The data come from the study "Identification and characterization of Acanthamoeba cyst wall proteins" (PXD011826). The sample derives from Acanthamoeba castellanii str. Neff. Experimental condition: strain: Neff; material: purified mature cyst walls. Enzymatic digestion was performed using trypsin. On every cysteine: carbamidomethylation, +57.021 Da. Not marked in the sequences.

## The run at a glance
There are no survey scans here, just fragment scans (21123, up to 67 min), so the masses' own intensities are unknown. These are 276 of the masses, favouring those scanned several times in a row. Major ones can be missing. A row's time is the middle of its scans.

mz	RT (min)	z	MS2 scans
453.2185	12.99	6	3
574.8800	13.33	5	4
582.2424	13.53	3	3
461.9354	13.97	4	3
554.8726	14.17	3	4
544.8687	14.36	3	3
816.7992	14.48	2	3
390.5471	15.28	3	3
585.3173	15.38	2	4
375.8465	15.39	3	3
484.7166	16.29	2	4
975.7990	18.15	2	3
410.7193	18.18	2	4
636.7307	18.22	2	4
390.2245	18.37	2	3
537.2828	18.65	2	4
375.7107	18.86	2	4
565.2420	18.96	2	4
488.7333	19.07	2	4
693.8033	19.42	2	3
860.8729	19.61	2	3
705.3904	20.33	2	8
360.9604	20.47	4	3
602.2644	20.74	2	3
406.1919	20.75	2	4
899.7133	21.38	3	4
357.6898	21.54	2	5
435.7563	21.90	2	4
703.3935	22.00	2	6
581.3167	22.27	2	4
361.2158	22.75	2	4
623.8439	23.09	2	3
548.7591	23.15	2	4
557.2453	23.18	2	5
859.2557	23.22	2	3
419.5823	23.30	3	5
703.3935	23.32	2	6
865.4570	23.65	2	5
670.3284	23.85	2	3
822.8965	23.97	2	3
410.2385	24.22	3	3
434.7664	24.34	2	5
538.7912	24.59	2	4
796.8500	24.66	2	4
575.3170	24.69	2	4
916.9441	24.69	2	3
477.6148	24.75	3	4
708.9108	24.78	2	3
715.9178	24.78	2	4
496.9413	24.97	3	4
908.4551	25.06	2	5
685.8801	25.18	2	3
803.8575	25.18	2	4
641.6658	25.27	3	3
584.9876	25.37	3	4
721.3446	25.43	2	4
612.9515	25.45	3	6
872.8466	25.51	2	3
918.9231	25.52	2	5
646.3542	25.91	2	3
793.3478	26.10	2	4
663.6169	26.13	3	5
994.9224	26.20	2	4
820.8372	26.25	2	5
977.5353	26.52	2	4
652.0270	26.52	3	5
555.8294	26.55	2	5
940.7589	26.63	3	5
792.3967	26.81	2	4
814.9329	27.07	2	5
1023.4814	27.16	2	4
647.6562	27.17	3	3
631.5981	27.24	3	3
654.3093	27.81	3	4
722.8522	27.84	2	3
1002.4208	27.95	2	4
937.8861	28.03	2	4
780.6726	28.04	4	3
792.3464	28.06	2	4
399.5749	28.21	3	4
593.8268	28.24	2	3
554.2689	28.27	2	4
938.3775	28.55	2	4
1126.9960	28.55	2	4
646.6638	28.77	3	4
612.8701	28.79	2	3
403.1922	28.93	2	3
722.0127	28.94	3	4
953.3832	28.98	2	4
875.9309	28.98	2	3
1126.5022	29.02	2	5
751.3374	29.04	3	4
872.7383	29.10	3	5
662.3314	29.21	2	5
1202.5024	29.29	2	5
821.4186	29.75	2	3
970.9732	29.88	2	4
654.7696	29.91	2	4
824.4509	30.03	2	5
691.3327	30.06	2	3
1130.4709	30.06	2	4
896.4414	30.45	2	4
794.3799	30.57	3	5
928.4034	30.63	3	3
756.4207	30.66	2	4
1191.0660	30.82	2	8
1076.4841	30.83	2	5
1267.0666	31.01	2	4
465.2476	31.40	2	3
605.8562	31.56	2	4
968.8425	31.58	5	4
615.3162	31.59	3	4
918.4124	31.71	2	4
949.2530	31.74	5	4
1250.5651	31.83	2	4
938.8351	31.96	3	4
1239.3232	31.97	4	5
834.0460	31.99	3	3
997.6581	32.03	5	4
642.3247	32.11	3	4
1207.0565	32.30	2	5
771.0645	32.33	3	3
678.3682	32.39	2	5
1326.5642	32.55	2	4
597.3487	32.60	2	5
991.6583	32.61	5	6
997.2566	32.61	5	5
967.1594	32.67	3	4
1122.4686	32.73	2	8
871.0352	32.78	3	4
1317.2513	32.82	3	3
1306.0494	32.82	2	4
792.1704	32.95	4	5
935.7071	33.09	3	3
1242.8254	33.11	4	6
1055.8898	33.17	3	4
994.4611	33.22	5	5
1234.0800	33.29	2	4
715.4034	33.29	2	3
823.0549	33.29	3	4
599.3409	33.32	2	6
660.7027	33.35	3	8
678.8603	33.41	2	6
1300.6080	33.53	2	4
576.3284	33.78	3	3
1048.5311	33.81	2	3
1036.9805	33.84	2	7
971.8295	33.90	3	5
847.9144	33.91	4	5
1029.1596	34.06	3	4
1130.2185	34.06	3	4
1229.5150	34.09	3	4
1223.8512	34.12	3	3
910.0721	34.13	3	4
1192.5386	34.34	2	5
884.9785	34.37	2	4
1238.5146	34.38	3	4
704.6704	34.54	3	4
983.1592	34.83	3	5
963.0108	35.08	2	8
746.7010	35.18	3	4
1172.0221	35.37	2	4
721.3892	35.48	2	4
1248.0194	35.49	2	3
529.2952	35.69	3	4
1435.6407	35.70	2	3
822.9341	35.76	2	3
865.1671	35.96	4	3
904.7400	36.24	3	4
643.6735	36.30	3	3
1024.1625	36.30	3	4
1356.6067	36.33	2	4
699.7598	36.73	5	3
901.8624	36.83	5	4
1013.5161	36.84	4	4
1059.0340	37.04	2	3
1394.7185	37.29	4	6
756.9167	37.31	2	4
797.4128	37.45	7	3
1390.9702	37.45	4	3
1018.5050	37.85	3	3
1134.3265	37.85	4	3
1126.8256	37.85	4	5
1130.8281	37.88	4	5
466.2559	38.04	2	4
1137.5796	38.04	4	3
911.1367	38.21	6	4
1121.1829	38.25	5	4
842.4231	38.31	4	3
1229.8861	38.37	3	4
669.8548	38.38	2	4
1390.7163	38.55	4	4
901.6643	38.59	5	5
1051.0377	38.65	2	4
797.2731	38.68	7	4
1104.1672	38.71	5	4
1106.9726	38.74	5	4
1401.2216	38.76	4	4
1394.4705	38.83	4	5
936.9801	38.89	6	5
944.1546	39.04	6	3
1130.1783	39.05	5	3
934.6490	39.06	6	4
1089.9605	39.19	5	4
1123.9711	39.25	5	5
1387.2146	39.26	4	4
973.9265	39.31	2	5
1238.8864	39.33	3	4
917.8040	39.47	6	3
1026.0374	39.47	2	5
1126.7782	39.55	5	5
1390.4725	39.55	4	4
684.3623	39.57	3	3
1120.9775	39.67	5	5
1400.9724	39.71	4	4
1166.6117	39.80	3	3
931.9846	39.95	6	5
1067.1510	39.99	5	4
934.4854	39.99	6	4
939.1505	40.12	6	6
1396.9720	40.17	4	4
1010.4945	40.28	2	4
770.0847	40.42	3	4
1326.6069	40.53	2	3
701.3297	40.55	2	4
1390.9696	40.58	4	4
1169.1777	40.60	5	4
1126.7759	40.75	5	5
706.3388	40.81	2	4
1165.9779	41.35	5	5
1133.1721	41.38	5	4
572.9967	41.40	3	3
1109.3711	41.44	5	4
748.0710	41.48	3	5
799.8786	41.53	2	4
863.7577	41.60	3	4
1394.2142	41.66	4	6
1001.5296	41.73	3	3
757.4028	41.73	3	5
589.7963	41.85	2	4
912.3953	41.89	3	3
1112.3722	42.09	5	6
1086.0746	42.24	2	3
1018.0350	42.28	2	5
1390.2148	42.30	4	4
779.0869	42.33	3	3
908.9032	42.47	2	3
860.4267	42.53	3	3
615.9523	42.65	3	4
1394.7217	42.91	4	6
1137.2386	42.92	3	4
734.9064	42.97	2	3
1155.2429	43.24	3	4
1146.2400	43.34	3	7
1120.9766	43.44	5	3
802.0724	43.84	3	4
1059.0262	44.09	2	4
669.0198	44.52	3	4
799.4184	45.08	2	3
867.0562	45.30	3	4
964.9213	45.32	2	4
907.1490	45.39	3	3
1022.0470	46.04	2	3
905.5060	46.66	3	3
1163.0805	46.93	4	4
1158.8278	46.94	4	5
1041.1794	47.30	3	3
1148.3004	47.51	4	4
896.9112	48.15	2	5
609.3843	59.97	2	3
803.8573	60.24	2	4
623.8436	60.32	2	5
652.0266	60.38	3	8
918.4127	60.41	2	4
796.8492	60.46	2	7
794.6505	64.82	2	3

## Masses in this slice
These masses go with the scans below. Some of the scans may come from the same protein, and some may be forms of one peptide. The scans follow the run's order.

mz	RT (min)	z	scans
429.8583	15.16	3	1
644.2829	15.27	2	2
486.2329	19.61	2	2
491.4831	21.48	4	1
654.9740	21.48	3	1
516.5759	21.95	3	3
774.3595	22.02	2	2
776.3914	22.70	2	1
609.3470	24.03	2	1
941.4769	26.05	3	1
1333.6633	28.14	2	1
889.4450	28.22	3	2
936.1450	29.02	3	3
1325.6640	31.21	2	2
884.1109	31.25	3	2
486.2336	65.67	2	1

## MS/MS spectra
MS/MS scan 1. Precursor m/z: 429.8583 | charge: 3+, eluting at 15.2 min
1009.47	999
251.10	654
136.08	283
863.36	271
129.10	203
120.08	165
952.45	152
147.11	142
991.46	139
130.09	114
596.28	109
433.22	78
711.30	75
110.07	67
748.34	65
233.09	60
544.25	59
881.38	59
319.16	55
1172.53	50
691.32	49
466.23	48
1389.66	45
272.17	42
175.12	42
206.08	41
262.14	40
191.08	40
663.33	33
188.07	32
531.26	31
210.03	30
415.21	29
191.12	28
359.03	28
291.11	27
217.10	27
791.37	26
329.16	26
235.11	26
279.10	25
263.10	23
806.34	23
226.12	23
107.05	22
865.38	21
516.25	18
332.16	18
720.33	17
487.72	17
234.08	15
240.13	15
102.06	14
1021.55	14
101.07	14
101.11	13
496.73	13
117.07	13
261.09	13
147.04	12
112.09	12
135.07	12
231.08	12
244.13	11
Interpretation: DYGSNREFGDK
Match confidence: 0.99
Alternative assignments: none
Protein: Cyst specific protein CSP 21, putative (ACA1_075240, L8HFK9)
Peak identities: 147.11 (y1); 262.14 (y2); 319.16 (y3); 466.23 (y4); 433.22 (y7 2+); 952.45 (y8); 1009.47 (y9); 1172.53 (y10); 279.10 (b2); 129.10 (y1-H2O); 130.09 (y1-NH3); 244.13 (y2-H2O); 991.46 (y9-H2O); 261.09 (b2-H2O); 251.10 (a2); 415.21 (internal GSNR); 101.11 (K immonium); 102.06 (E immonium); 112.09 (R-NH3 immonium); 120.08 (F immonium); 136.08 (Y immonium)

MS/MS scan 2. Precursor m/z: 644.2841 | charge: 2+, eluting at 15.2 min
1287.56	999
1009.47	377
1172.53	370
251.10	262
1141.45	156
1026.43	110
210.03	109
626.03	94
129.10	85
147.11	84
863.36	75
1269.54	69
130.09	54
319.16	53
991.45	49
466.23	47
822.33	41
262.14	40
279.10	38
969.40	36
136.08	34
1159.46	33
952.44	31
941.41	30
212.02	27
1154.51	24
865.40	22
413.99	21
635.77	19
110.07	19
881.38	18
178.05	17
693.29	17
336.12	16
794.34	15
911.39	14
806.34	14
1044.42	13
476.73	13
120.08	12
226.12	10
The same neutral mass as scan 1, at another charge and at about the same time. Shared peaks include that scan's b2, y1, y2, y3, y4, y8, y9 and y10.
Interpretation: DYGSNREFGDK
Match confidence: 0.99
Alternative assignments: none
Protein: Cyst specific protein CSP 21, putative (ACA1_075240, L8HFK9)
Peak identities: 147.11 (y1); 262.14 (y2); 319.16 (y3); 466.23 (y4); 952.44 (y8); 476.73 (y8 2+); 1009.47 (y9); 1172.53 (y10); 279.10 (b2); 336.12 (b3); 693.29 (b6); 822.33 (b7); 969.40 (b8); 1026.43 (b9); 1141.45 (b10); 129.10 (y1-H2O); 130.09 (y1-NH3); 991.45 (y9-H2O); 251.10 (a2); 794.34 (a7); 941.41 (a8); 635.77 (prec-NH3 2+); 1287.56 (prec); 120.08 (F immonium); 136.08 (Y immonium)

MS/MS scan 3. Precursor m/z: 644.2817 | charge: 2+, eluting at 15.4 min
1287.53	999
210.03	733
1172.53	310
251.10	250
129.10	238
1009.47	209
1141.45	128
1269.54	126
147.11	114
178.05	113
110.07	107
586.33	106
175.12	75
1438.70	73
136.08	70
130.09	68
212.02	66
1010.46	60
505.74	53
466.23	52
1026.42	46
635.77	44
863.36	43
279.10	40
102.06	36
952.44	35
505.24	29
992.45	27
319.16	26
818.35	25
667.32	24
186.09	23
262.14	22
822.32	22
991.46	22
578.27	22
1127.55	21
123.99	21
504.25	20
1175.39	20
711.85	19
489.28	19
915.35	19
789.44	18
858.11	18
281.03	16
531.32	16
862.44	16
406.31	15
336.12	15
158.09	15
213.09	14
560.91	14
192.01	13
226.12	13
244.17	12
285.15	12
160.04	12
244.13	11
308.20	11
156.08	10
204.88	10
The same neutral mass as scan 1, at another charge and at about the same time. The peaks in common include scan 1's b2, y1, y2, y3, y4, y8, y9 and y10.
Interpretation: DYGSNREFGDK
Match confidence: 0.99
Alternative assignments: none
Protein: Cyst specific protein CSP 21, putative (ACA1_075240, L8HFK9)
Peak identities: 147.11 (y1); 262.14 (y2); 319.16 (y3); 466.23 (y4); 952.44 (y8); 1009.47 (y9); 505.24 (y9 2+); 1172.53 (y10); 279.10 (b2); 336.12 (b3); 822.32 (b7); 1026.42 (b9); 1141.45 (b10); 129.10 (y1-H2O); 130.09 (y1-NH3); 244.13 (y2-H2O); 991.46 (y9-H2O); 992.45 (y9-NH3); 251.10 (a2); 635.77 (prec-NH3 2+); 102.06 (E immonium); 136.08 (Y immonium)

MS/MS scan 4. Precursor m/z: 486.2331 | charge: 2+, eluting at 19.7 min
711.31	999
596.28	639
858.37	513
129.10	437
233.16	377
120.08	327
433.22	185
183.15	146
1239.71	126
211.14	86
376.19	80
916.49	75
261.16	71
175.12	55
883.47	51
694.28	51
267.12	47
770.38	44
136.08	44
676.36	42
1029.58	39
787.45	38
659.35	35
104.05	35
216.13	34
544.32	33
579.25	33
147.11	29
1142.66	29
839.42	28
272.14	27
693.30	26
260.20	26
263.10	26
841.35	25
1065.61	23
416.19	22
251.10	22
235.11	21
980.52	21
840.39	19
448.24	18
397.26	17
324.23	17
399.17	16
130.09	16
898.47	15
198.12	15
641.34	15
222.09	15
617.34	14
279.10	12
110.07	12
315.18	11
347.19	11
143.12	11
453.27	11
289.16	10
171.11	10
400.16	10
Interpretation: IFDYGSNR
Match confidence: 0.99
Alternative assignments: none
Protein: Cyst specific protein CSP 21, putative (ACA1_075240, L8HFK9)
Peak identities: 175.12 (y1); 289.16 (y2); 433.22 (y4); 711.31 (y6); 858.37 (y7); 261.16 (b2); 376.19 (b3); 272.14 (y2-NH3); 416.19 (y4-NH3); 579.25 (y5-NH3); 693.30 (y6-H2O); 694.28 (y6-NH3); 841.35 (y7-NH3); 233.16 (a2); 235.11 (internal FD-CO); 251.10 (internal DY-CO); 263.10 (internal FD); 279.10 (internal DY); 120.08 (F immonium); 136.08 (Y immonium)

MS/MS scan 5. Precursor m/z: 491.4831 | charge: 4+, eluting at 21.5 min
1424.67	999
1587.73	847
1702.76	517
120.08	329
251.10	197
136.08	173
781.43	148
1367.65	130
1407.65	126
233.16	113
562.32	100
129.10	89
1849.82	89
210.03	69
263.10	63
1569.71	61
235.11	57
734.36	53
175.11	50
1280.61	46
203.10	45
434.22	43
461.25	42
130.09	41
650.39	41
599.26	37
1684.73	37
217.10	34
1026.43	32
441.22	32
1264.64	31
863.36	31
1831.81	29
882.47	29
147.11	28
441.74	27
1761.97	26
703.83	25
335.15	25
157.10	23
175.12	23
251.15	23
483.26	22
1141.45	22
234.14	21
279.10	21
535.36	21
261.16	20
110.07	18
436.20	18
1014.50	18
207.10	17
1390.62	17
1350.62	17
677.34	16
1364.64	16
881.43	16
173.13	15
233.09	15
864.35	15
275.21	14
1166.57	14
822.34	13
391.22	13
Compared with scan 4, this peptide measures about 991.45 Da heavier. Shared peaks include that scan's b2 and y1. Shifted by that mass: scan 4's y2 to 1280.61 (y10 here), y4 to 1424.67 (y12 here), y6 to 1702.76 (y14 here), y7 to 1849.82 (y15 here).
Interpretation: IFDYGSNREFGDKVCR
Match confidence: 0.99
Alternative assignments: none
Protein: Cyst specific protein CSP 21, putative (ACA1_075240, L8HFK9)
Peak identities: 175.12 (y1); 335.15 (y2); 434.22 (y3); 562.32 (y4); 677.34 (y5); 734.36 (y6); 881.43 (y7); 441.22 (y7 2+); 1166.57 (y9); 1280.61 (y10); 1367.65 (y11); 1424.67 (y12); 1587.73 (y13); 1702.76 (y14); 1849.82 (y15); 261.16 (b2); 1350.62 (y11-NH3); 1407.65 (y12-NH3); 703.83 (y12-H2O 2+); 1569.71 (y13-H2O); 1684.73 (y14-H2O); 1831.81 (y15-H2O); 233.16 (a2); 235.11 (internal FD-CO); 251.10 (internal DY-CO); 263.10 (internal FD); 279.10 (internal DY); 120.08 (F immonium); 136.08 (Y immonium)

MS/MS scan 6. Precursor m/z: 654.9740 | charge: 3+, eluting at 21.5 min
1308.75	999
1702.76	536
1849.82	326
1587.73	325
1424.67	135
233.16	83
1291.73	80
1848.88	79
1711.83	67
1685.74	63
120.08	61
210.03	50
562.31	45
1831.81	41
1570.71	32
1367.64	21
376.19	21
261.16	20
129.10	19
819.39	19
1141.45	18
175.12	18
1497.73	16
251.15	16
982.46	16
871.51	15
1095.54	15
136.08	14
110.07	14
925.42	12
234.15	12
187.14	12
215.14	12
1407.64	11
Same neutral mass as scan 5, in a different charge state and at about the same time. Recurring here: that scan's b2, y1, y4, y11, y12, y13, y14 and y15.
Interpretation: IFDYGSNREFGDKVCR
Match confidence: 0.90
Alternative assignments: none
Protein: Cyst specific protein CSP 21, putative (ACA1_075240, L8HFK9)
Peak identities: 175.12 (y1); 562.31 (y4); 1367.64 (y11); 1424.67 (y12); 1587.73 (y13); 1702.76 (y14); 1849.82 (y15); 925.42 (y15 2+); 261.16 (b2); 376.19 (b3); 1407.64 (y12-NH3); 1570.71 (y13-NH3); 1685.74 (y14-NH3); 1831.81 (y15-H2O); 233.16 (a2); 120.08 (F immonium); 136.08 (Y immonium)

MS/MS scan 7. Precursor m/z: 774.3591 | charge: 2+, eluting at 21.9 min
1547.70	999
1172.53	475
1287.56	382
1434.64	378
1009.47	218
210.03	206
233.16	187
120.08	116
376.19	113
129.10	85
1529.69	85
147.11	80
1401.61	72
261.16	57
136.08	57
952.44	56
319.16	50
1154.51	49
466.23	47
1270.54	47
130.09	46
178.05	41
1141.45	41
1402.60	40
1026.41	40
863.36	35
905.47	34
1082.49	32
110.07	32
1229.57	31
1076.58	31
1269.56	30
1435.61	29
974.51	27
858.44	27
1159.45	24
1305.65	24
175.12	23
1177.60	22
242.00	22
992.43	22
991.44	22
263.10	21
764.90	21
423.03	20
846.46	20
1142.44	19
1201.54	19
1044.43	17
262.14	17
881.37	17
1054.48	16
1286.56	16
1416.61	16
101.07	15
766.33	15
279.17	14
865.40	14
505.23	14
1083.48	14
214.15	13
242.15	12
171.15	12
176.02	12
Compared with scan 2, the neutral mass is about 260.15 Da heavier. The peaks in common include scan 2's y1, y2, y3, y4, y8, y9 and y10. Moved by the same mass: scan 2's b7 to 1082.49 (b9 here), b8 to 1229.57 (b10 here), b10 to 1401.61 (b12 here).
Interpretation: IFDYGSNREFGDK
Match confidence: 0.99
Alternative assignments: none
Protein: Cyst specific protein CSP 21, putative (ACA1_075240, L8HFK9)
Peak identities: 147.11 (y1); 262.14 (y2); 319.16 (y3); 466.23 (y4); 952.44 (y8); 1009.47 (y9); 505.23 (y9 2+); 1172.53 (y10); 1287.56 (y11); 1434.64 (y12); 261.16 (b2); 376.19 (b3); 1082.49 (b9); 1229.57 (b10); 1401.61 (b12); 129.10 (y1-H2O); 130.09 (y1-NH3); 992.43 (y9-NH3); 1154.51 (y10-H2O); 1270.54 (y11-NH3); 1416.61 (y12-H2O); 1269.56 (b11-NH3); 233.16 (a2); 263.10 (internal FD); 120.08 (F immonium); 136.08 (Y immonium)

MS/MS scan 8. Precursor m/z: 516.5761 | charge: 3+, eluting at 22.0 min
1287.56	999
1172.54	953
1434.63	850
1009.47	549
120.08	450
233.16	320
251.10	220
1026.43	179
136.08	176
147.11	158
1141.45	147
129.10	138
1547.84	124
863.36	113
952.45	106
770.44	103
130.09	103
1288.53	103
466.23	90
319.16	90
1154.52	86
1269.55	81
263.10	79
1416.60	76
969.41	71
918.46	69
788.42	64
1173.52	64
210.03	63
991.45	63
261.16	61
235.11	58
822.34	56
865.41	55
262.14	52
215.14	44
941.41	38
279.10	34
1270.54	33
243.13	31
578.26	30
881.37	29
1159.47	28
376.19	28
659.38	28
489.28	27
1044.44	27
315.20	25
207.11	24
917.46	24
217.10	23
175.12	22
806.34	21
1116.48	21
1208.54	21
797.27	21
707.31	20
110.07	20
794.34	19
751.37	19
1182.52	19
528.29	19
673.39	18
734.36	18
Same neutral mass as scan 7, in a different charge state and at about the same time. Shared peaks include scan 7's y2, y3, y4, y8, y9, y10, y11 and y12.
Interpretation: IFDYGSNREFGDK
Match confidence: 0.99
Alternative assignments: none
Protein: Cyst specific protein CSP 21, putative (ACA1_075240, L8HFK9)
Peak identities: 147.11 (y1); 262.14 (y2); 319.16 (y3); 466.23 (y4); 751.37 (y6); 865.41 (y7); 952.45 (y8); 1009.47 (y9); 1172.54 (y10); 1287.56 (y11); 1434.63 (y12); 261.16 (b2); 376.19 (b3); 129.10 (y1-H2O); 130.09 (y1-NH3); 1154.52 (y10-H2O); 1270.54 (y11-NH3); 578.26 (b5-H2O); 1269.55 (b11-NH3); 233.16 (a2); 235.11 (internal FD-CO); 251.10 (internal DY-CO); 263.10 (internal FD); 279.10 (internal DY); 120.08 (F immonium); 136.08 (Y immonium)

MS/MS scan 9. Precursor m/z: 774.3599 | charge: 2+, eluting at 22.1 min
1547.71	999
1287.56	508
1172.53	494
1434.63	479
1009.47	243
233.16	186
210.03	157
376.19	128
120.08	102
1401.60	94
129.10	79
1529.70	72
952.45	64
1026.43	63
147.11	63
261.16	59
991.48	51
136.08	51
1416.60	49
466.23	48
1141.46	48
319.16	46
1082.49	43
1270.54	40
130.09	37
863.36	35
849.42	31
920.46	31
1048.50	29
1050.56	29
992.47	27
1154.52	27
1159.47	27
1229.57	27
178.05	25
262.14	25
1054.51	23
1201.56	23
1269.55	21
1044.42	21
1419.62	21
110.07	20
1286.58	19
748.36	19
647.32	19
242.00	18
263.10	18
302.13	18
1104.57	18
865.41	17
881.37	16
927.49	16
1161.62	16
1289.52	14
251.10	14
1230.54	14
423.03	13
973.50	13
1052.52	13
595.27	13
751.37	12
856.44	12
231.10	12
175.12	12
The same neutral mass as scan 8, at another charge and at about the same time. Recurring here: scan 8's y4, y6, y7, y8, y9, y10, y11 and y12.
Interpretation: IFDYGSNREFGDK
Match confidence: 0.99
Alternative assignments: none
Protein: Cyst specific protein CSP 21, putative (ACA1_075240, L8HFK9)
Peak identities: 147.11 (y1); 262.14 (y2); 319.16 (y3); 466.23 (y4); 595.27 (y5); 751.37 (y6); 865.41 (y7); 952.45 (y8); 1009.47 (y9); 1172.53 (y10); 1287.56 (y11); 1434.63 (y12); 261.16 (b2); 376.19 (b3); 1082.49 (b9); 1286.58 (b11); 1401.60 (b12); 129.10 (y1-H2O); 130.09 (y1-NH3); 302.13 (y3-NH3); 1154.52 (y10-H2O); 1270.54 (y11-NH3); 1269.55 (b11-NH3); 233.16 (a2); 1547.71 (prec); 263.10 (internal FD); 120.08 (F immonium); 136.08 (Y immonium)

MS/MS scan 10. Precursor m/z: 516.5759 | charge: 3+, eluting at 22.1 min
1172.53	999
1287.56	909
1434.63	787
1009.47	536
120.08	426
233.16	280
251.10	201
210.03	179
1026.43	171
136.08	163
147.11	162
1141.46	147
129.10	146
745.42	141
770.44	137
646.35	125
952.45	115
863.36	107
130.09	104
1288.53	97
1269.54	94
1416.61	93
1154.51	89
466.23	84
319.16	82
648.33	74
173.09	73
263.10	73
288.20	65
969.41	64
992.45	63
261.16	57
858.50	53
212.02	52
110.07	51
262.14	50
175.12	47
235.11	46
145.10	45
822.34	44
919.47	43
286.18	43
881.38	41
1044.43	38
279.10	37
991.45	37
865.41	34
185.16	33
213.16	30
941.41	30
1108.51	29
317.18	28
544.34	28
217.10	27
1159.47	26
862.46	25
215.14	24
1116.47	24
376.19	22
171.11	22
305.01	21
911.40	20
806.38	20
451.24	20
The same precursor as scan 8 and at about the same time. The peaks in common include that scan's y3, y4, y7, y8, y9, y10, y11 and y12.
Interpretation: IFDYGSNREFGDK
Match confidence: 0.99
Alternative assignments: none
Protein: Cyst specific protein CSP 21, putative (ACA1_075240, L8HFK9)
Peak identities: 147.11 (y1); 262.14 (y2); 319.16 (y3); 466.23 (y4); 865.41 (y7); 952.45 (y8); 1009.47 (y9); 1172.53 (y10); 1287.56 (y11); 1434.63 (y12); 261.16 (b2); 376.19 (b3); 129.10 (y1-H2O); 130.09 (y1-NH3); 991.45 (y9-H2O); 992.45 (y9-NH3); 1154.51 (y10-H2O); 1416.61 (y12-H2O); 233.16 (a2); 235.11 (internal FD-CO); 251.10 (internal DY-CO); 263.10 (internal FD); 279.10 (internal DY); 120.08 (F immonium); 136.08 (Y immonium)
Probable second peptide in the scan: TAIVEGLATR [z=2] - 173.09 (b2); 175.12 (y1); 286.18 (b3); 646.35 (y6); 745.42 (y7); 858.50 (y8)

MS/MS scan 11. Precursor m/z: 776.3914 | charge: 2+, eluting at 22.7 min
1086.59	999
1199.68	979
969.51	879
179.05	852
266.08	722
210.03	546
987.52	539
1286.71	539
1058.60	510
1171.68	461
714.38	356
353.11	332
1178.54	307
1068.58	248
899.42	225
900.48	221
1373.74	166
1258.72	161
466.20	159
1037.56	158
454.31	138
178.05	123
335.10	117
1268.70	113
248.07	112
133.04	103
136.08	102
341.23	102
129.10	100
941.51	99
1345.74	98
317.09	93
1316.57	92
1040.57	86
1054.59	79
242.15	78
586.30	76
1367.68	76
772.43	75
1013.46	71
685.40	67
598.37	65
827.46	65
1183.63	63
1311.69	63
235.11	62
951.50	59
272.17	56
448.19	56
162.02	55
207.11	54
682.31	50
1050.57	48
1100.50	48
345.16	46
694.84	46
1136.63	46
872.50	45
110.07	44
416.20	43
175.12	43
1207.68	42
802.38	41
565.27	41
Interpretation: RAIIGSSSQSVLSSC
Match confidence: 0.99
Alternative assignments: none
Protein: Cyst specific protein CSP 21, putative (ACA1_075240, L8HFK9)
Peak identities: 179.05 (y1); 266.08 (y2); 353.11 (y3); 466.20 (y4); 341.23 (b3); 454.31 (b4); 598.37 (b6); 685.40 (b7); 772.43 (b8); 987.52 (b10); 1086.59 (b11); 1199.68 (b12); 1286.71 (b13); 1373.74 (b14); 248.07 (y2-H2O); 335.10 (y3-H2O); 448.19 (y4-H2O); 969.51 (b10-H2O); 1068.58 (b11-H2O); 1268.70 (b13-H2O); 1058.60 (a11); 1171.68 (a12); 1258.72 (a13); 1345.74 (a14); 133.04 (C(cam) immonium)

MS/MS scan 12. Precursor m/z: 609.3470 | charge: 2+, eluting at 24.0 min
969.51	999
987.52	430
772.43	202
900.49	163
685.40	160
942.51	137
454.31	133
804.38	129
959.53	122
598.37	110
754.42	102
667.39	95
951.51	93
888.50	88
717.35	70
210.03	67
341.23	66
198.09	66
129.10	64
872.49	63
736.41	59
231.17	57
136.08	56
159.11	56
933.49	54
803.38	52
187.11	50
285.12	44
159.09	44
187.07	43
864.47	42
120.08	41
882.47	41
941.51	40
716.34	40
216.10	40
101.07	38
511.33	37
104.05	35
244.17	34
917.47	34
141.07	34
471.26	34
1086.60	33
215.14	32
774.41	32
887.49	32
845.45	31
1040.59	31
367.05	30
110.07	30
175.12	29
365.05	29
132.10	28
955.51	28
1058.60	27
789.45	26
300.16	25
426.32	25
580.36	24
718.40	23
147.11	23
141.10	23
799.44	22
Relative to scan 11, the neutral mass is about 334.09 Da lighter. Recurring here: scan 11's b3, b4, b6, b7, b8, b10 and b11. Shifted by that mass: that scan's y4 to 132.10 (y1 here).
Interpretation: RAIIGSSSQSVL
Match confidence: 0.99
Alternative assignments: none
Protein: Cyst specific protein CSP 21, putative (ACA1_075240, L8HFK9)
Peak identities: 132.10 (y1); 231.17 (y2); 341.23 (b3); 454.31 (b4); 511.33 (b5); 598.37 (b6); 685.40 (b7); 772.43 (b8); 900.49 (b9); 987.52 (b10); 1086.60 (b11); 580.36 (b6-H2O); 667.39 (b7-H2O); 754.42 (b8-H2O); 969.51 (b10-H2O); 426.32 (a4); 872.49 (a9); 959.53 (a10); 1058.60 (a11); 159.11 (internal SV-CO); 187.11 (internal SV); 198.09 (internal SQ-H2O); 216.10 (internal SQ); 101.07 (Q immonium)

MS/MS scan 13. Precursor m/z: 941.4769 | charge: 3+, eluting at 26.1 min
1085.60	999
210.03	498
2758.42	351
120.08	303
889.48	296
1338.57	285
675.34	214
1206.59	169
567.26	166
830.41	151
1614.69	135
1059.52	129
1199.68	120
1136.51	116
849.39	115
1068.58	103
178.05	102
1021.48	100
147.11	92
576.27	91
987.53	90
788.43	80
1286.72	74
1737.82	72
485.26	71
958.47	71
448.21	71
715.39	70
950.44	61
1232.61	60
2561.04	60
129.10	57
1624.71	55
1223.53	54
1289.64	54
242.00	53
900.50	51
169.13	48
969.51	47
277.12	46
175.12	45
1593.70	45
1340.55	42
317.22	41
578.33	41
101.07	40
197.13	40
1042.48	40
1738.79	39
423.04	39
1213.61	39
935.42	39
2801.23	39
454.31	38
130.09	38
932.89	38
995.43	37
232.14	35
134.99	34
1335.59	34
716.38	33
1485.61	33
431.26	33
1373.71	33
Relative to scan 11, this peptide measures about 1270.64 Da heavier. Shared peaks include scan 11's b4, b10, b12 and b13.
Interpretation: RAIIGSSSQSVLSSCGM(ox)PVTIVQSEGR
Match confidence: 0.99
Alternative assignments: none
Protein: Cyst specific protein CSP 21, putative (ACA1_075240, L8HFK9)
Peak identities: 175.12 (y1); 232.14 (y2); 448.21 (y4); 576.27 (y5); 675.34 (y6); 788.43 (y7); 889.48 (y8); 1085.60 (y10); 1289.64 (y12); 454.31 (b4); 900.50 (b9); 987.53 (b10); 1199.68 (b12); 1286.72 (b13); 1737.82 (b17); 1232.61 (y24-H2O 2+); 969.51 (b10-H2O); 485.26 (b10-H2O 2+); 1068.58 (b11-H2O); 958.47 (b19-H2O 2+); 169.13 (internal PV-CO); 197.13 (internal PV); 101.07 (Q immonium)

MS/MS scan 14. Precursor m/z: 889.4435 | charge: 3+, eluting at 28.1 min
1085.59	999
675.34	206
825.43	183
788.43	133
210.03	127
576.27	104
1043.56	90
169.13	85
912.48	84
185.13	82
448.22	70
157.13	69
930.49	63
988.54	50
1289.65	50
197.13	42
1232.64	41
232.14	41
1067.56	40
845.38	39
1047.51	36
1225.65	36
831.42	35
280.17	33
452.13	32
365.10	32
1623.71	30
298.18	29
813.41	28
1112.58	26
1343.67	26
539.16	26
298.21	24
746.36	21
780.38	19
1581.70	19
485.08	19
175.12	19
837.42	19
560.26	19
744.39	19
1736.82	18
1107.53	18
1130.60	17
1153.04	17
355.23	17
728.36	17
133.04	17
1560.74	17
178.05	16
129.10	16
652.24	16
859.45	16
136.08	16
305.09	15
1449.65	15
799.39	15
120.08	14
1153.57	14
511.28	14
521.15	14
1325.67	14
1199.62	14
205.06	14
Relative to scan 13, this peptide measures about 156.10 Da lighter. Shared peaks include scan 13's y1, y2, y4, y5, y6, y7, y10 and y12. Moved by the same mass: scan 13's b4 to 298.21 (b3 here), b9 to 744.39 (b8 here), b10 to 831.42 (b9 here), b12 to 1043.56 (b11 here), b13 to 1130.60 (b12 here).
Interpretation: AIIGSSSQSVLSSCGM(ox)PVTIVQSEGR
Match confidence: 0.99
Alternative assignments: none
Protein: Cyst specific protein CSP 21, putative (ACA1_075240, L8HFK9)
Peak identities: 175.12 (y1); 232.14 (y2); 448.22 (y4); 576.27 (y5); 675.34 (y6); 788.43 (y7); 988.54 (y9); 1085.59 (y10); 1232.64 (y11); 1289.65 (y12); 1736.82 (y16); 185.13 (b2); 298.21 (b3); 355.23 (b4); 744.39 (b8); 831.42 (b9); 930.49 (b10); 1043.56 (b11); 1130.60 (b12); 1225.65 (y12-CH4SO); 511.28 (b6-H2O); 813.41 (b9-H2O); 912.48 (b10-H2O); 1199.62 (b13-H2O); 157.13 (a2); 169.13 (internal PV-CO); 197.13 (internal PV); 205.06 (internal GM(ox)); 280.17 (internal PVT-H2O); 298.18 (internal PVT); 305.09 (internal SCG); 365.10 (internal CGM(ox)); 452.13 (internal SCGM(ox)); 133.04 (C(cam) immonium)

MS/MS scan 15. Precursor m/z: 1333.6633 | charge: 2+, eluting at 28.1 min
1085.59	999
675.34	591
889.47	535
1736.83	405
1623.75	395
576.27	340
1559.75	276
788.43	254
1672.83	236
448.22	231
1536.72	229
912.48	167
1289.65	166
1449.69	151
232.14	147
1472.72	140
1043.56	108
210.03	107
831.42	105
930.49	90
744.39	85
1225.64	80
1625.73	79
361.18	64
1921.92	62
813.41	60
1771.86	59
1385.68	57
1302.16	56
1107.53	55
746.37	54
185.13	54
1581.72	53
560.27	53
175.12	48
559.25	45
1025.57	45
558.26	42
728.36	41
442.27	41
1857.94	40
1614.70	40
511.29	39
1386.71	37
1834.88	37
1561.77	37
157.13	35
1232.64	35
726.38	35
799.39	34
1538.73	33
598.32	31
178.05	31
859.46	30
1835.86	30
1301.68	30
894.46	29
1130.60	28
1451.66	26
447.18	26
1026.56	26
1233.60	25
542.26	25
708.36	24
The same neutral mass as scan 14, at another charge and at about the same time. The peaks in common include that scan's y4, y5, y6, y7, y10, y11, y12 and y16.
Interpretation: AIIGSSSQSVLSSCGM(ox)PVTIVQSEGR
Match confidence: 0.99
Alternative assignments: none
Protein: Cyst specific protein CSP 21, putative (ACA1_075240, L8HFK9)
Peak identities: 175.12 (y1); 232.14 (y2); 361.18 (y3); 448.22 (y4); 576.27 (y5); 675.34 (y6); 788.43 (y7); 889.47 (y8); 1085.59 (y10); 1232.64 (y11); 1289.65 (y12); 1449.69 (y13); 1536.72 (y14); 1623.75 (y15); 1736.83 (y16); 185.13 (b2); 442.27 (b5); 744.39 (b8); 831.42 (b9); 930.49 (b10); 1130.60 (b12); 1581.72 (b16); 558.26 (y5-H2O); 559.25 (y5-NH3); 1385.68 (y13-CH4SO); 1472.72 (y14-CH4SO); 1559.75 (y15-CH4SO); 1672.83 (y16-CH4SO); 511.29 (b6-H2O); 598.32 (b7-H2O); 726.38 (b8-H2O); 813.41 (b9-H2O); 912.48 (b10-H2O); 1025.57 (b11-H2O); 1026.56 (b11-NH3); 157.13 (a2)

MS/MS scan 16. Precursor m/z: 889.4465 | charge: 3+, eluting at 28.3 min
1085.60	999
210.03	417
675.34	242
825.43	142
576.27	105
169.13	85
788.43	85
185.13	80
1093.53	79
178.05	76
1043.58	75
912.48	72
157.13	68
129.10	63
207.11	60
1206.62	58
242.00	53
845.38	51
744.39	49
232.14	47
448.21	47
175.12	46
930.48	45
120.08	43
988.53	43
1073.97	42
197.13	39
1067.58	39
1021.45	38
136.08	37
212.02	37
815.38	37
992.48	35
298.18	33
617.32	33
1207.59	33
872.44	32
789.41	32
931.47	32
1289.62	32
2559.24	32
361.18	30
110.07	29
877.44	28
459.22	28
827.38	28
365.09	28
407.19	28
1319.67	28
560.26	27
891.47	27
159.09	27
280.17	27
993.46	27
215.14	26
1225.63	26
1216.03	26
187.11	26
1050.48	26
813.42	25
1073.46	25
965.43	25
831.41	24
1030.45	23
Same neutral mass as scan 15, in a different charge state and at about the same time. Shared peaks include that scan's y1, y2, y3, y4, y5, y6, y7 and y10.
Interpretation: AIIGSSSQSVLSSCGM(ox)PVTIVQSEGR
Match confidence: 0.99
Alternative assignments: none
Protein: Cyst specific protein CSP 21, putative (ACA1_075240, L8HFK9)
Peak identities: 175.12 (y1); 232.14 (y2); 361.18 (y3); 448.21 (y4); 576.27 (y5); 675.34 (y6); 788.43 (y7); 988.53 (y9); 1085.60 (y10); 185.13 (b2); 744.39 (b8); 831.41 (b9); 930.48 (b10); 1043.58 (b11); 872.44 (y8-NH3); 1067.58 (y10-H2O); 1289.62 (y25-NH3 2+); 813.42 (b9-H2O); 912.48 (b10-H2O); 157.13 (a2); 169.13 (internal PV-CO); 187.11 (internal SV); 197.13 (internal PV); 215.14 (internal TI); 280.17 (internal PVT-H2O); 298.18 (internal PVT); 365.09 (internal CGM(ox))

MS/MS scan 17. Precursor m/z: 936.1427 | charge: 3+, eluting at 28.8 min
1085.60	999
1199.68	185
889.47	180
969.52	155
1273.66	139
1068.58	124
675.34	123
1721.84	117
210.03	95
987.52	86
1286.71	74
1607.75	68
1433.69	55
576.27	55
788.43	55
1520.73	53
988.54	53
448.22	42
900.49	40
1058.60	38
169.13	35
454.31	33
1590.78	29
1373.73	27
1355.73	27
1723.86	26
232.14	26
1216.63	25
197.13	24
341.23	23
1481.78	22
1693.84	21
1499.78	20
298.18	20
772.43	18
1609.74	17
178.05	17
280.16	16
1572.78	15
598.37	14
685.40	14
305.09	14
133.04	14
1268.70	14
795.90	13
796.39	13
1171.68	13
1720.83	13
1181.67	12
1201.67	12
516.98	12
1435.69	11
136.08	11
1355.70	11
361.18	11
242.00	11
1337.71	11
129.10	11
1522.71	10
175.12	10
Against scan 13, this peptide measures about 16.00 Da lighter. Shared peaks include that scan's y1, y2, y4, y5, y6, y7, y8 and y10. Moved by the same mass: scan 13's b17 to 1721.84, y12 to 1273.66.
Interpretation: RAIIGSSSQSVLSSCGMPVTIVQSEGR
Match confidence: 0.99
Alternative assignments: none
Protein: Cyst specific protein CSP 21, putative (ACA1_075240, L8HFK9)
Peak identities: 175.12 (y1); 232.14 (y2); 361.18 (y3); 448.22 (y4); 576.27 (y5); 675.34 (y6); 788.43 (y7); 889.47 (y8); 988.54 (y9); 1085.60 (y10); 1216.63 (y11); 1273.66 (y12); 1433.69 (y13); 1520.73 (y14); 1607.75 (y15); 1720.83 (y16); 341.23 (b3); 454.31 (b4); 598.37 (b6); 685.40 (b7); 772.43 (b8); 900.49 (b9); 987.52 (b10); 1199.68 (b12); 1286.71 (b13); 1373.73 (b14); 1590.78 (b16); 795.90 (b16 2+); 1721.84 (b17); 969.52 (b10-H2O); 1068.58 (b11-H2O); 1181.67 (b12-H2O); 1268.70 (b13-H2O); 1355.73 (b14-H2O); 1572.78 (b16-H2O); 1171.68 (a12); 1693.84 (a17); 169.13 (internal PV-CO); 197.13 (internal PV); 280.16 (internal PVT-H2O); 298.18 (internal PVT); 305.09 (internal SCG); 133.04 (C(cam) immonium)

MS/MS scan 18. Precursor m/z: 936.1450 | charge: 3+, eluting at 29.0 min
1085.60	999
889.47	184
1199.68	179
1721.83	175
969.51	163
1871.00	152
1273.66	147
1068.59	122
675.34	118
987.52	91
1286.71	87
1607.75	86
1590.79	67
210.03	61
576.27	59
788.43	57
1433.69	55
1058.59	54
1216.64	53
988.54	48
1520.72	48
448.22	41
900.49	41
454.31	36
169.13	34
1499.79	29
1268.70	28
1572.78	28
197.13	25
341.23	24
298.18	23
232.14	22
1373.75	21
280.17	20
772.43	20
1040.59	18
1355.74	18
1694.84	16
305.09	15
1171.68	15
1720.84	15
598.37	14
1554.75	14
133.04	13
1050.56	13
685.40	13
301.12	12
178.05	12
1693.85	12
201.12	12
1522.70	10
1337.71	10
Same precursor as scan 17 and at about the same time. Shared peaks include scan 17's y9, y10, y11, y12, y13, y14, y15 and y16.
Interpretation: RAIIGSSSQSVLSSCGMPVTIVQSEGR
Match confidence: 0.99
Alternative assignments: none
Protein: Cyst specific protein CSP 21, putative (ACA1_075240, L8HFK9)
Peak identities: 232.14 (y2); 448.22 (y4); 576.27 (y5); 675.34 (y6); 788.43 (y7); 889.47 (y8); 988.54 (y9); 1085.60 (y10); 1216.64 (y11); 1273.66 (y12); 1433.69 (y13); 1520.72 (y14); 1607.75 (y15); 1720.84 (y16); 341.23 (b3); 454.31 (b4); 598.37 (b6); 685.40 (b7); 772.43 (b8); 900.49 (b9); 987.52 (b10); 1199.68 (b12); 1286.71 (b13); 1373.75 (b14); 1590.79 (b16); 1721.83 (b17); 969.51 (b10-H2O); 1068.59 (b11-H2O); 1268.70 (b13-H2O); 1355.74 (b14-H2O); 1572.78 (b16-H2O); 1171.68 (a12); 169.13 (internal PV-CO); 197.13 (internal PV); 201.12 (internal LS); 280.17 (internal PVT-H2O); 298.18 (internal PVT); 305.09 (internal SCG); 133.04 (C(cam) immonium)

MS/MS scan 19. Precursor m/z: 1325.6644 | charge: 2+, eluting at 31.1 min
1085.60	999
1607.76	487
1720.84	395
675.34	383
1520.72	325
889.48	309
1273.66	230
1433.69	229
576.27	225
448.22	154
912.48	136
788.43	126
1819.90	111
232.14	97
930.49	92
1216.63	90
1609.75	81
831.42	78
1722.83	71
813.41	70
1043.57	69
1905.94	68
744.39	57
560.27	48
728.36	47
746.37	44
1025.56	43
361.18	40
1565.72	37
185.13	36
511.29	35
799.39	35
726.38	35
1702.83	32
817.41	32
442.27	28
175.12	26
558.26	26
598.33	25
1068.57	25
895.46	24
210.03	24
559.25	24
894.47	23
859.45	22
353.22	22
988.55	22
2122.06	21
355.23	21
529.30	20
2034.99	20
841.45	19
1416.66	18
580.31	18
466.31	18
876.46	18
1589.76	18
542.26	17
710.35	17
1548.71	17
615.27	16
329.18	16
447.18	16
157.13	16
Relative to scan 14, the neutral mass is about 15.99 Da lighter. The peaks in common include scan 14's y1, y2, y4, y5, y6, y7, y9 and y10. Shifted by that mass: that scan's y11 to 1216.63, y12 to 1273.66, y16 to 1720.84.
Interpretation: AIIGSSSQSVLSSCGMPVTIVQSEGR
Match confidence: 0.99
Alternative assignments: none
Protein: Cyst specific protein CSP 21, putative (ACA1_075240, L8HFK9)
Peak identities: 175.12 (y1); 232.14 (y2); 361.18 (y3); 448.22 (y4); 576.27 (y5); 675.34 (y6); 788.43 (y7); 889.48 (y8); 988.55 (y9); 1085.60 (y10); 1216.63 (y11); 1273.66 (y12); 1433.69 (y13); 1520.72 (y14); 1607.76 (y15); 1720.84 (y16); 1819.90 (y17); 2034.99 (y19); 185.13 (b2); 355.23 (b4); 442.27 (b5); 529.30 (b6); 744.39 (b8); 831.42 (b9); 930.49 (b10); 1043.57 (b11); 1565.72 (b16); 558.26 (y5-H2O); 559.25 (y5-NH3); 1068.57 (y10-NH3); 1702.83 (y16-H2O); 511.29 (b6-H2O); 598.33 (b7-H2O); 726.38 (b8-H2O); 813.41 (b9-H2O); 912.48 (b10-H2O); 1025.56 (b11-H2O); 1548.71 (b16-NH3); 157.13 (a2)

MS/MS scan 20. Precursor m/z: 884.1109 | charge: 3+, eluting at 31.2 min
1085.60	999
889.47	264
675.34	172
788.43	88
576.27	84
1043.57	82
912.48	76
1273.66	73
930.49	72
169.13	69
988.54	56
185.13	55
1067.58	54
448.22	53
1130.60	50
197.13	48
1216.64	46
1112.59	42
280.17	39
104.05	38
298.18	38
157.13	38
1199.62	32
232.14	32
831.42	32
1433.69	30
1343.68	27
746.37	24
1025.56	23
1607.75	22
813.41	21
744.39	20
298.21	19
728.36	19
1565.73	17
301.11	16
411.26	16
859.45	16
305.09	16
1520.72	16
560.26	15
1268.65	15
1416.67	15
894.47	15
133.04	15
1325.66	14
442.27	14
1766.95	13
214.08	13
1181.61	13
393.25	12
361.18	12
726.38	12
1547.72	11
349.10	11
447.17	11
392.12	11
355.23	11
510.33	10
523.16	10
The same neutral mass as scan 19, at another charge and at about the same time. Shared peaks include scan 19's y8, y9, y10, y11, y12, y13, y14 and y15.
Interpretation: AIIGSSSQSVLSSCGMPVTIVQSEGR
Match confidence: 0.99
Alternative assignments: none
Protein: Cyst specific protein CSP 21, putative (ACA1_075240, L8HFK9)
Peak identities: 232.14 (y2); 361.18 (y3); 448.22 (y4); 576.27 (y5); 675.34 (y6); 788.43 (y7); 889.47 (y8); 988.54 (y9); 1085.60 (y10); 1216.64 (y11); 1273.66 (y12); 1433.69 (y13); 1520.72 (y14); 1607.75 (y15); 185.13 (b2); 298.21 (b3); 355.23 (b4); 442.27 (b5); 744.39 (b8); 831.42 (b9); 930.49 (b10); 1043.57 (b11); 1130.60 (b12); 1565.73 (b16); 1067.58 (y10-H2O); 726.38 (b8-H2O); 813.41 (b9-H2O); 912.48 (b10-H2O); 1025.56 (b11-H2O); 1112.59 (b12-H2O); 1199.62 (b13-H2O); 1416.67 (b15-H2O); 1547.72 (b16-H2O); 157.13 (a2); 1325.66 (prec 2+); 169.13 (internal PV-CO); 197.13 (internal PV); 280.17 (internal PVT-H2O); 298.18 (internal PVT); 305.09 (internal SCG); 349.10 (internal CGM); 392.12 (internal SSCG); 411.26 (internal PVTI); 510.33 (internal PVTIV); 104.05 (M immonium); 133.04 (C(cam) immonium)

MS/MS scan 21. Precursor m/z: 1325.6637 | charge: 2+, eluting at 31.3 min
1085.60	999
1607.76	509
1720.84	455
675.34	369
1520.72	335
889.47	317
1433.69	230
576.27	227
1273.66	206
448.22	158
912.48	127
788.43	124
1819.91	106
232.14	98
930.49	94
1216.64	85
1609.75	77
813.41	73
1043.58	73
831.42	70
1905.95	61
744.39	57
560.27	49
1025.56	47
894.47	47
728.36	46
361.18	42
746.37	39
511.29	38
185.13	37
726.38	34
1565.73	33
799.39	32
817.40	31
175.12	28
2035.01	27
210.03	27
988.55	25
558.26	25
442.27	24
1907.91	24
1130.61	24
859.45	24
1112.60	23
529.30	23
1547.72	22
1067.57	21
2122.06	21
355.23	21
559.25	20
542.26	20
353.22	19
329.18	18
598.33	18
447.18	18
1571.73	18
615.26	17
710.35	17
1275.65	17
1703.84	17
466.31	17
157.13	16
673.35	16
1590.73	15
The same precursor as scan 19 and at about the same time. Shared peaks include that scan's y11, y12, y13, y14, y15, y16, y17 and y19.
Interpretation: AIIGSSSQSVLSSCGMPVTIVQSEGR
Match confidence: 0.99
Alternative assignments: none
Protein: Cyst specific protein CSP 21, putative (ACA1_075240, L8HFK9)
Peak identities: 175.12 (y1); 232.14 (y2); 361.18 (y3); 448.22 (y4); 576.27 (y5); 675.34 (y6); 788.43 (y7); 889.47 (y8); 988.55 (y9); 1085.60 (y10); 1216.64 (y11); 1273.66 (y12); 1433.69 (y13); 1520.72 (y14); 1607.76 (y15); 1720.84 (y16); 1819.91 (y17); 2035.01 (y19); 185.13 (b2); 355.23 (b4); 442.27 (b5); 529.30 (b6); 744.39 (b8); 831.42 (b9); 930.49 (b10); 1043.58 (b11); 1130.61 (b12); 1565.73 (b16); 558.26 (y5-H2O); 559.25 (y5-NH3); 1590.73 (y15-NH3); 511.29 (b6-H2O); 726.38 (b8-H2O); 813.41 (b9-H2O); 912.48 (b10-H2O); 1025.56 (b11-H2O); 1112.60 (b12-H2O); 1547.72 (b16-H2O); 157.13 (a2)

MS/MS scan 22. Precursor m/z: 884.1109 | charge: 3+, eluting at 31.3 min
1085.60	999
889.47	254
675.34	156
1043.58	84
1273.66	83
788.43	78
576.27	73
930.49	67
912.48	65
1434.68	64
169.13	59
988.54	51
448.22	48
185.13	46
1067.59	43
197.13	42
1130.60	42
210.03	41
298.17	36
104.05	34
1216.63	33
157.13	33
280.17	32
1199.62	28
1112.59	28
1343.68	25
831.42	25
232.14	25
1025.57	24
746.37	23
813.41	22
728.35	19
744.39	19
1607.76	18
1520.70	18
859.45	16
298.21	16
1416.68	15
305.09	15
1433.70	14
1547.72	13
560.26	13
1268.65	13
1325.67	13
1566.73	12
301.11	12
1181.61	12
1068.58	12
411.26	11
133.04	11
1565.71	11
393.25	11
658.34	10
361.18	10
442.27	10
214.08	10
The same precursor as scan 20 and at about the same time. Recurring here: scan 20's y8, y9, y10, y11, y12, y13, y14 and y15.
Interpretation: AIIGSSSQSVLSSCGMPVTIVQSEGR
Match confidence: 0.99
Alternative assignments: none
Protein: Cyst specific protein CSP 21, putative (ACA1_075240, L8HFK9)
Peak identities: 232.14 (y2); 361.18 (y3); 448.22 (y4); 576.27 (y5); 675.34 (y6); 788.43 (y7); 889.47 (y8); 988.54 (y9); 1085.60 (y10); 1216.63 (y11); 1273.66 (y12); 1433.70 (y13); 1520.70 (y14); 1607.76 (y15); 185.13 (b2); 298.21 (b3); 442.27 (b5); 744.39 (b8); 831.42 (b9); 930.49 (b10); 1043.58 (b11); 1130.60 (b12); 1434.68 (b15); 1565.71 (b16); 1067.59 (y10-H2O); 1068.58 (y10-NH3); 813.41 (b9-H2O); 912.48 (b10-H2O); 1025.57 (b11-H2O); 1112.59 (b12-H2O); 1199.62 (b13-H2O); 1416.68 (b15-H2O); 1547.72 (b16-H2O); 157.13 (a2); 169.13 (internal PV-CO); 197.13 (internal PV); 280.17 (internal PVT-H2O); 298.17 (internal PVT); 305.09 (internal SCG); 411.26 (internal PVTI); 104.05 (M immonium); 133.04 (C(cam) immonium)

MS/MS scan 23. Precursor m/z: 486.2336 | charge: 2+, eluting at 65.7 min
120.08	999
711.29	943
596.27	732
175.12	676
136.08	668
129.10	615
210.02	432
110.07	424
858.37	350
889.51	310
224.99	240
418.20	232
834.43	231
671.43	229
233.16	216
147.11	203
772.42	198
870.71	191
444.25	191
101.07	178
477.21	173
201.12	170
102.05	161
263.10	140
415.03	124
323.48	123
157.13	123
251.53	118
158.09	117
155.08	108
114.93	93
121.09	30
The same precursor as scan 4, but 46 min later. The peaks in common include that scan's y1, y6 and y7.
Interpretation: IFDYGSNR
Match confidence: 0.95
Alternative assignments: none
Protein: Cyst specific protein CSP 21, putative (ACA1_075240, L8HFK9)
Peak identities: 175.12 (y1); 711.29 (y6); 858.37 (y7); 596.27 (b5); 158.09 (y1-NH3); 233.16 (a2); 263.10 (internal FD); 120.08 (F immonium); 136.08 (Y immonium); 121.09 (F immonium isotope)

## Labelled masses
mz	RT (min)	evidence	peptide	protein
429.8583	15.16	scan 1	DYGSNREFGDK	Cyst specific protein CSP 21, putative (L8HFK9)
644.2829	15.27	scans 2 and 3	DYGSNREFGDK	Cyst specific protein CSP 21, putative (L8HFK9)
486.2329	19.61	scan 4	IFDYGSNR	Cyst specific protein CSP 21, putative (L8HFK9)
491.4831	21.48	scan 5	IFDYGSNREFGDKVCR	Cyst specific protein CSP 21, putative (L8HFK9)
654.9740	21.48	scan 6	IFDYGSNREFGDKVCR	Cyst specific protein CSP 21, putative (L8HFK9)
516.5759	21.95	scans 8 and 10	IFDYGSNREFGDK	Cyst specific protein CSP 21, putative (L8HFK9)
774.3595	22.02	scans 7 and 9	IFDYGSNREFGDK	Cyst specific protein CSP 21, putative (L8HFK9)
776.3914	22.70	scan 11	RAIIGSSSQSVLSSC	Cyst specific protein CSP 21, putative (L8HFK9)
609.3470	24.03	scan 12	RAIIGSSSQSVL	Cyst specific protein CSP 21, putative (L8HFK9)
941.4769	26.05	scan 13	RAIIGSSSQSVLSSCGM(ox)PVTIVQSEGR	Cyst specific protein CSP 21, putative (L8HFK9)
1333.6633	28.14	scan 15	AIIGSSSQSVLSSCGM(ox)PVTIVQSEGR	Cyst specific protein CSP 21, putative (L8HFK9)
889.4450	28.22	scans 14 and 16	AIIGSSSQSVLSSCGM(ox)PVTIVQSEGR	Cyst specific protein CSP 21, putative (L8HFK9)
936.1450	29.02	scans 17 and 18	RAIIGSSSQSVLSSCGMPVTIVQSEGR	Cyst specific protein CSP 21, putative (L8HFK9)
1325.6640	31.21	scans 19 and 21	AIIGSSSQSVLSSCGMPVTIVQSEGR	Cyst specific protein CSP 21, putative (L8HFK9)
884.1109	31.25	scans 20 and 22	AIIGSSSQSVLSSCGMPVTIVQSEGR	Cyst specific protein CSP 21, putative (L8HFK9)
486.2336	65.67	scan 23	IFDYGSNR	Cyst specific protein CSP 21, putative (L8HFK9)

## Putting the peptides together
- Scans 1, 2, 3, 4, 5, 6, 7, 8, 9, 10, 11, 12, 13, 14, 15, 16, 17, 18, 19, 20, 21, 22 and 23: 8 peptides of Cyst specific protein CSP 21, putative (ACA1_075240, L8HFK9). These scans cover residues 106-121 and 144-170 of its 175 residues.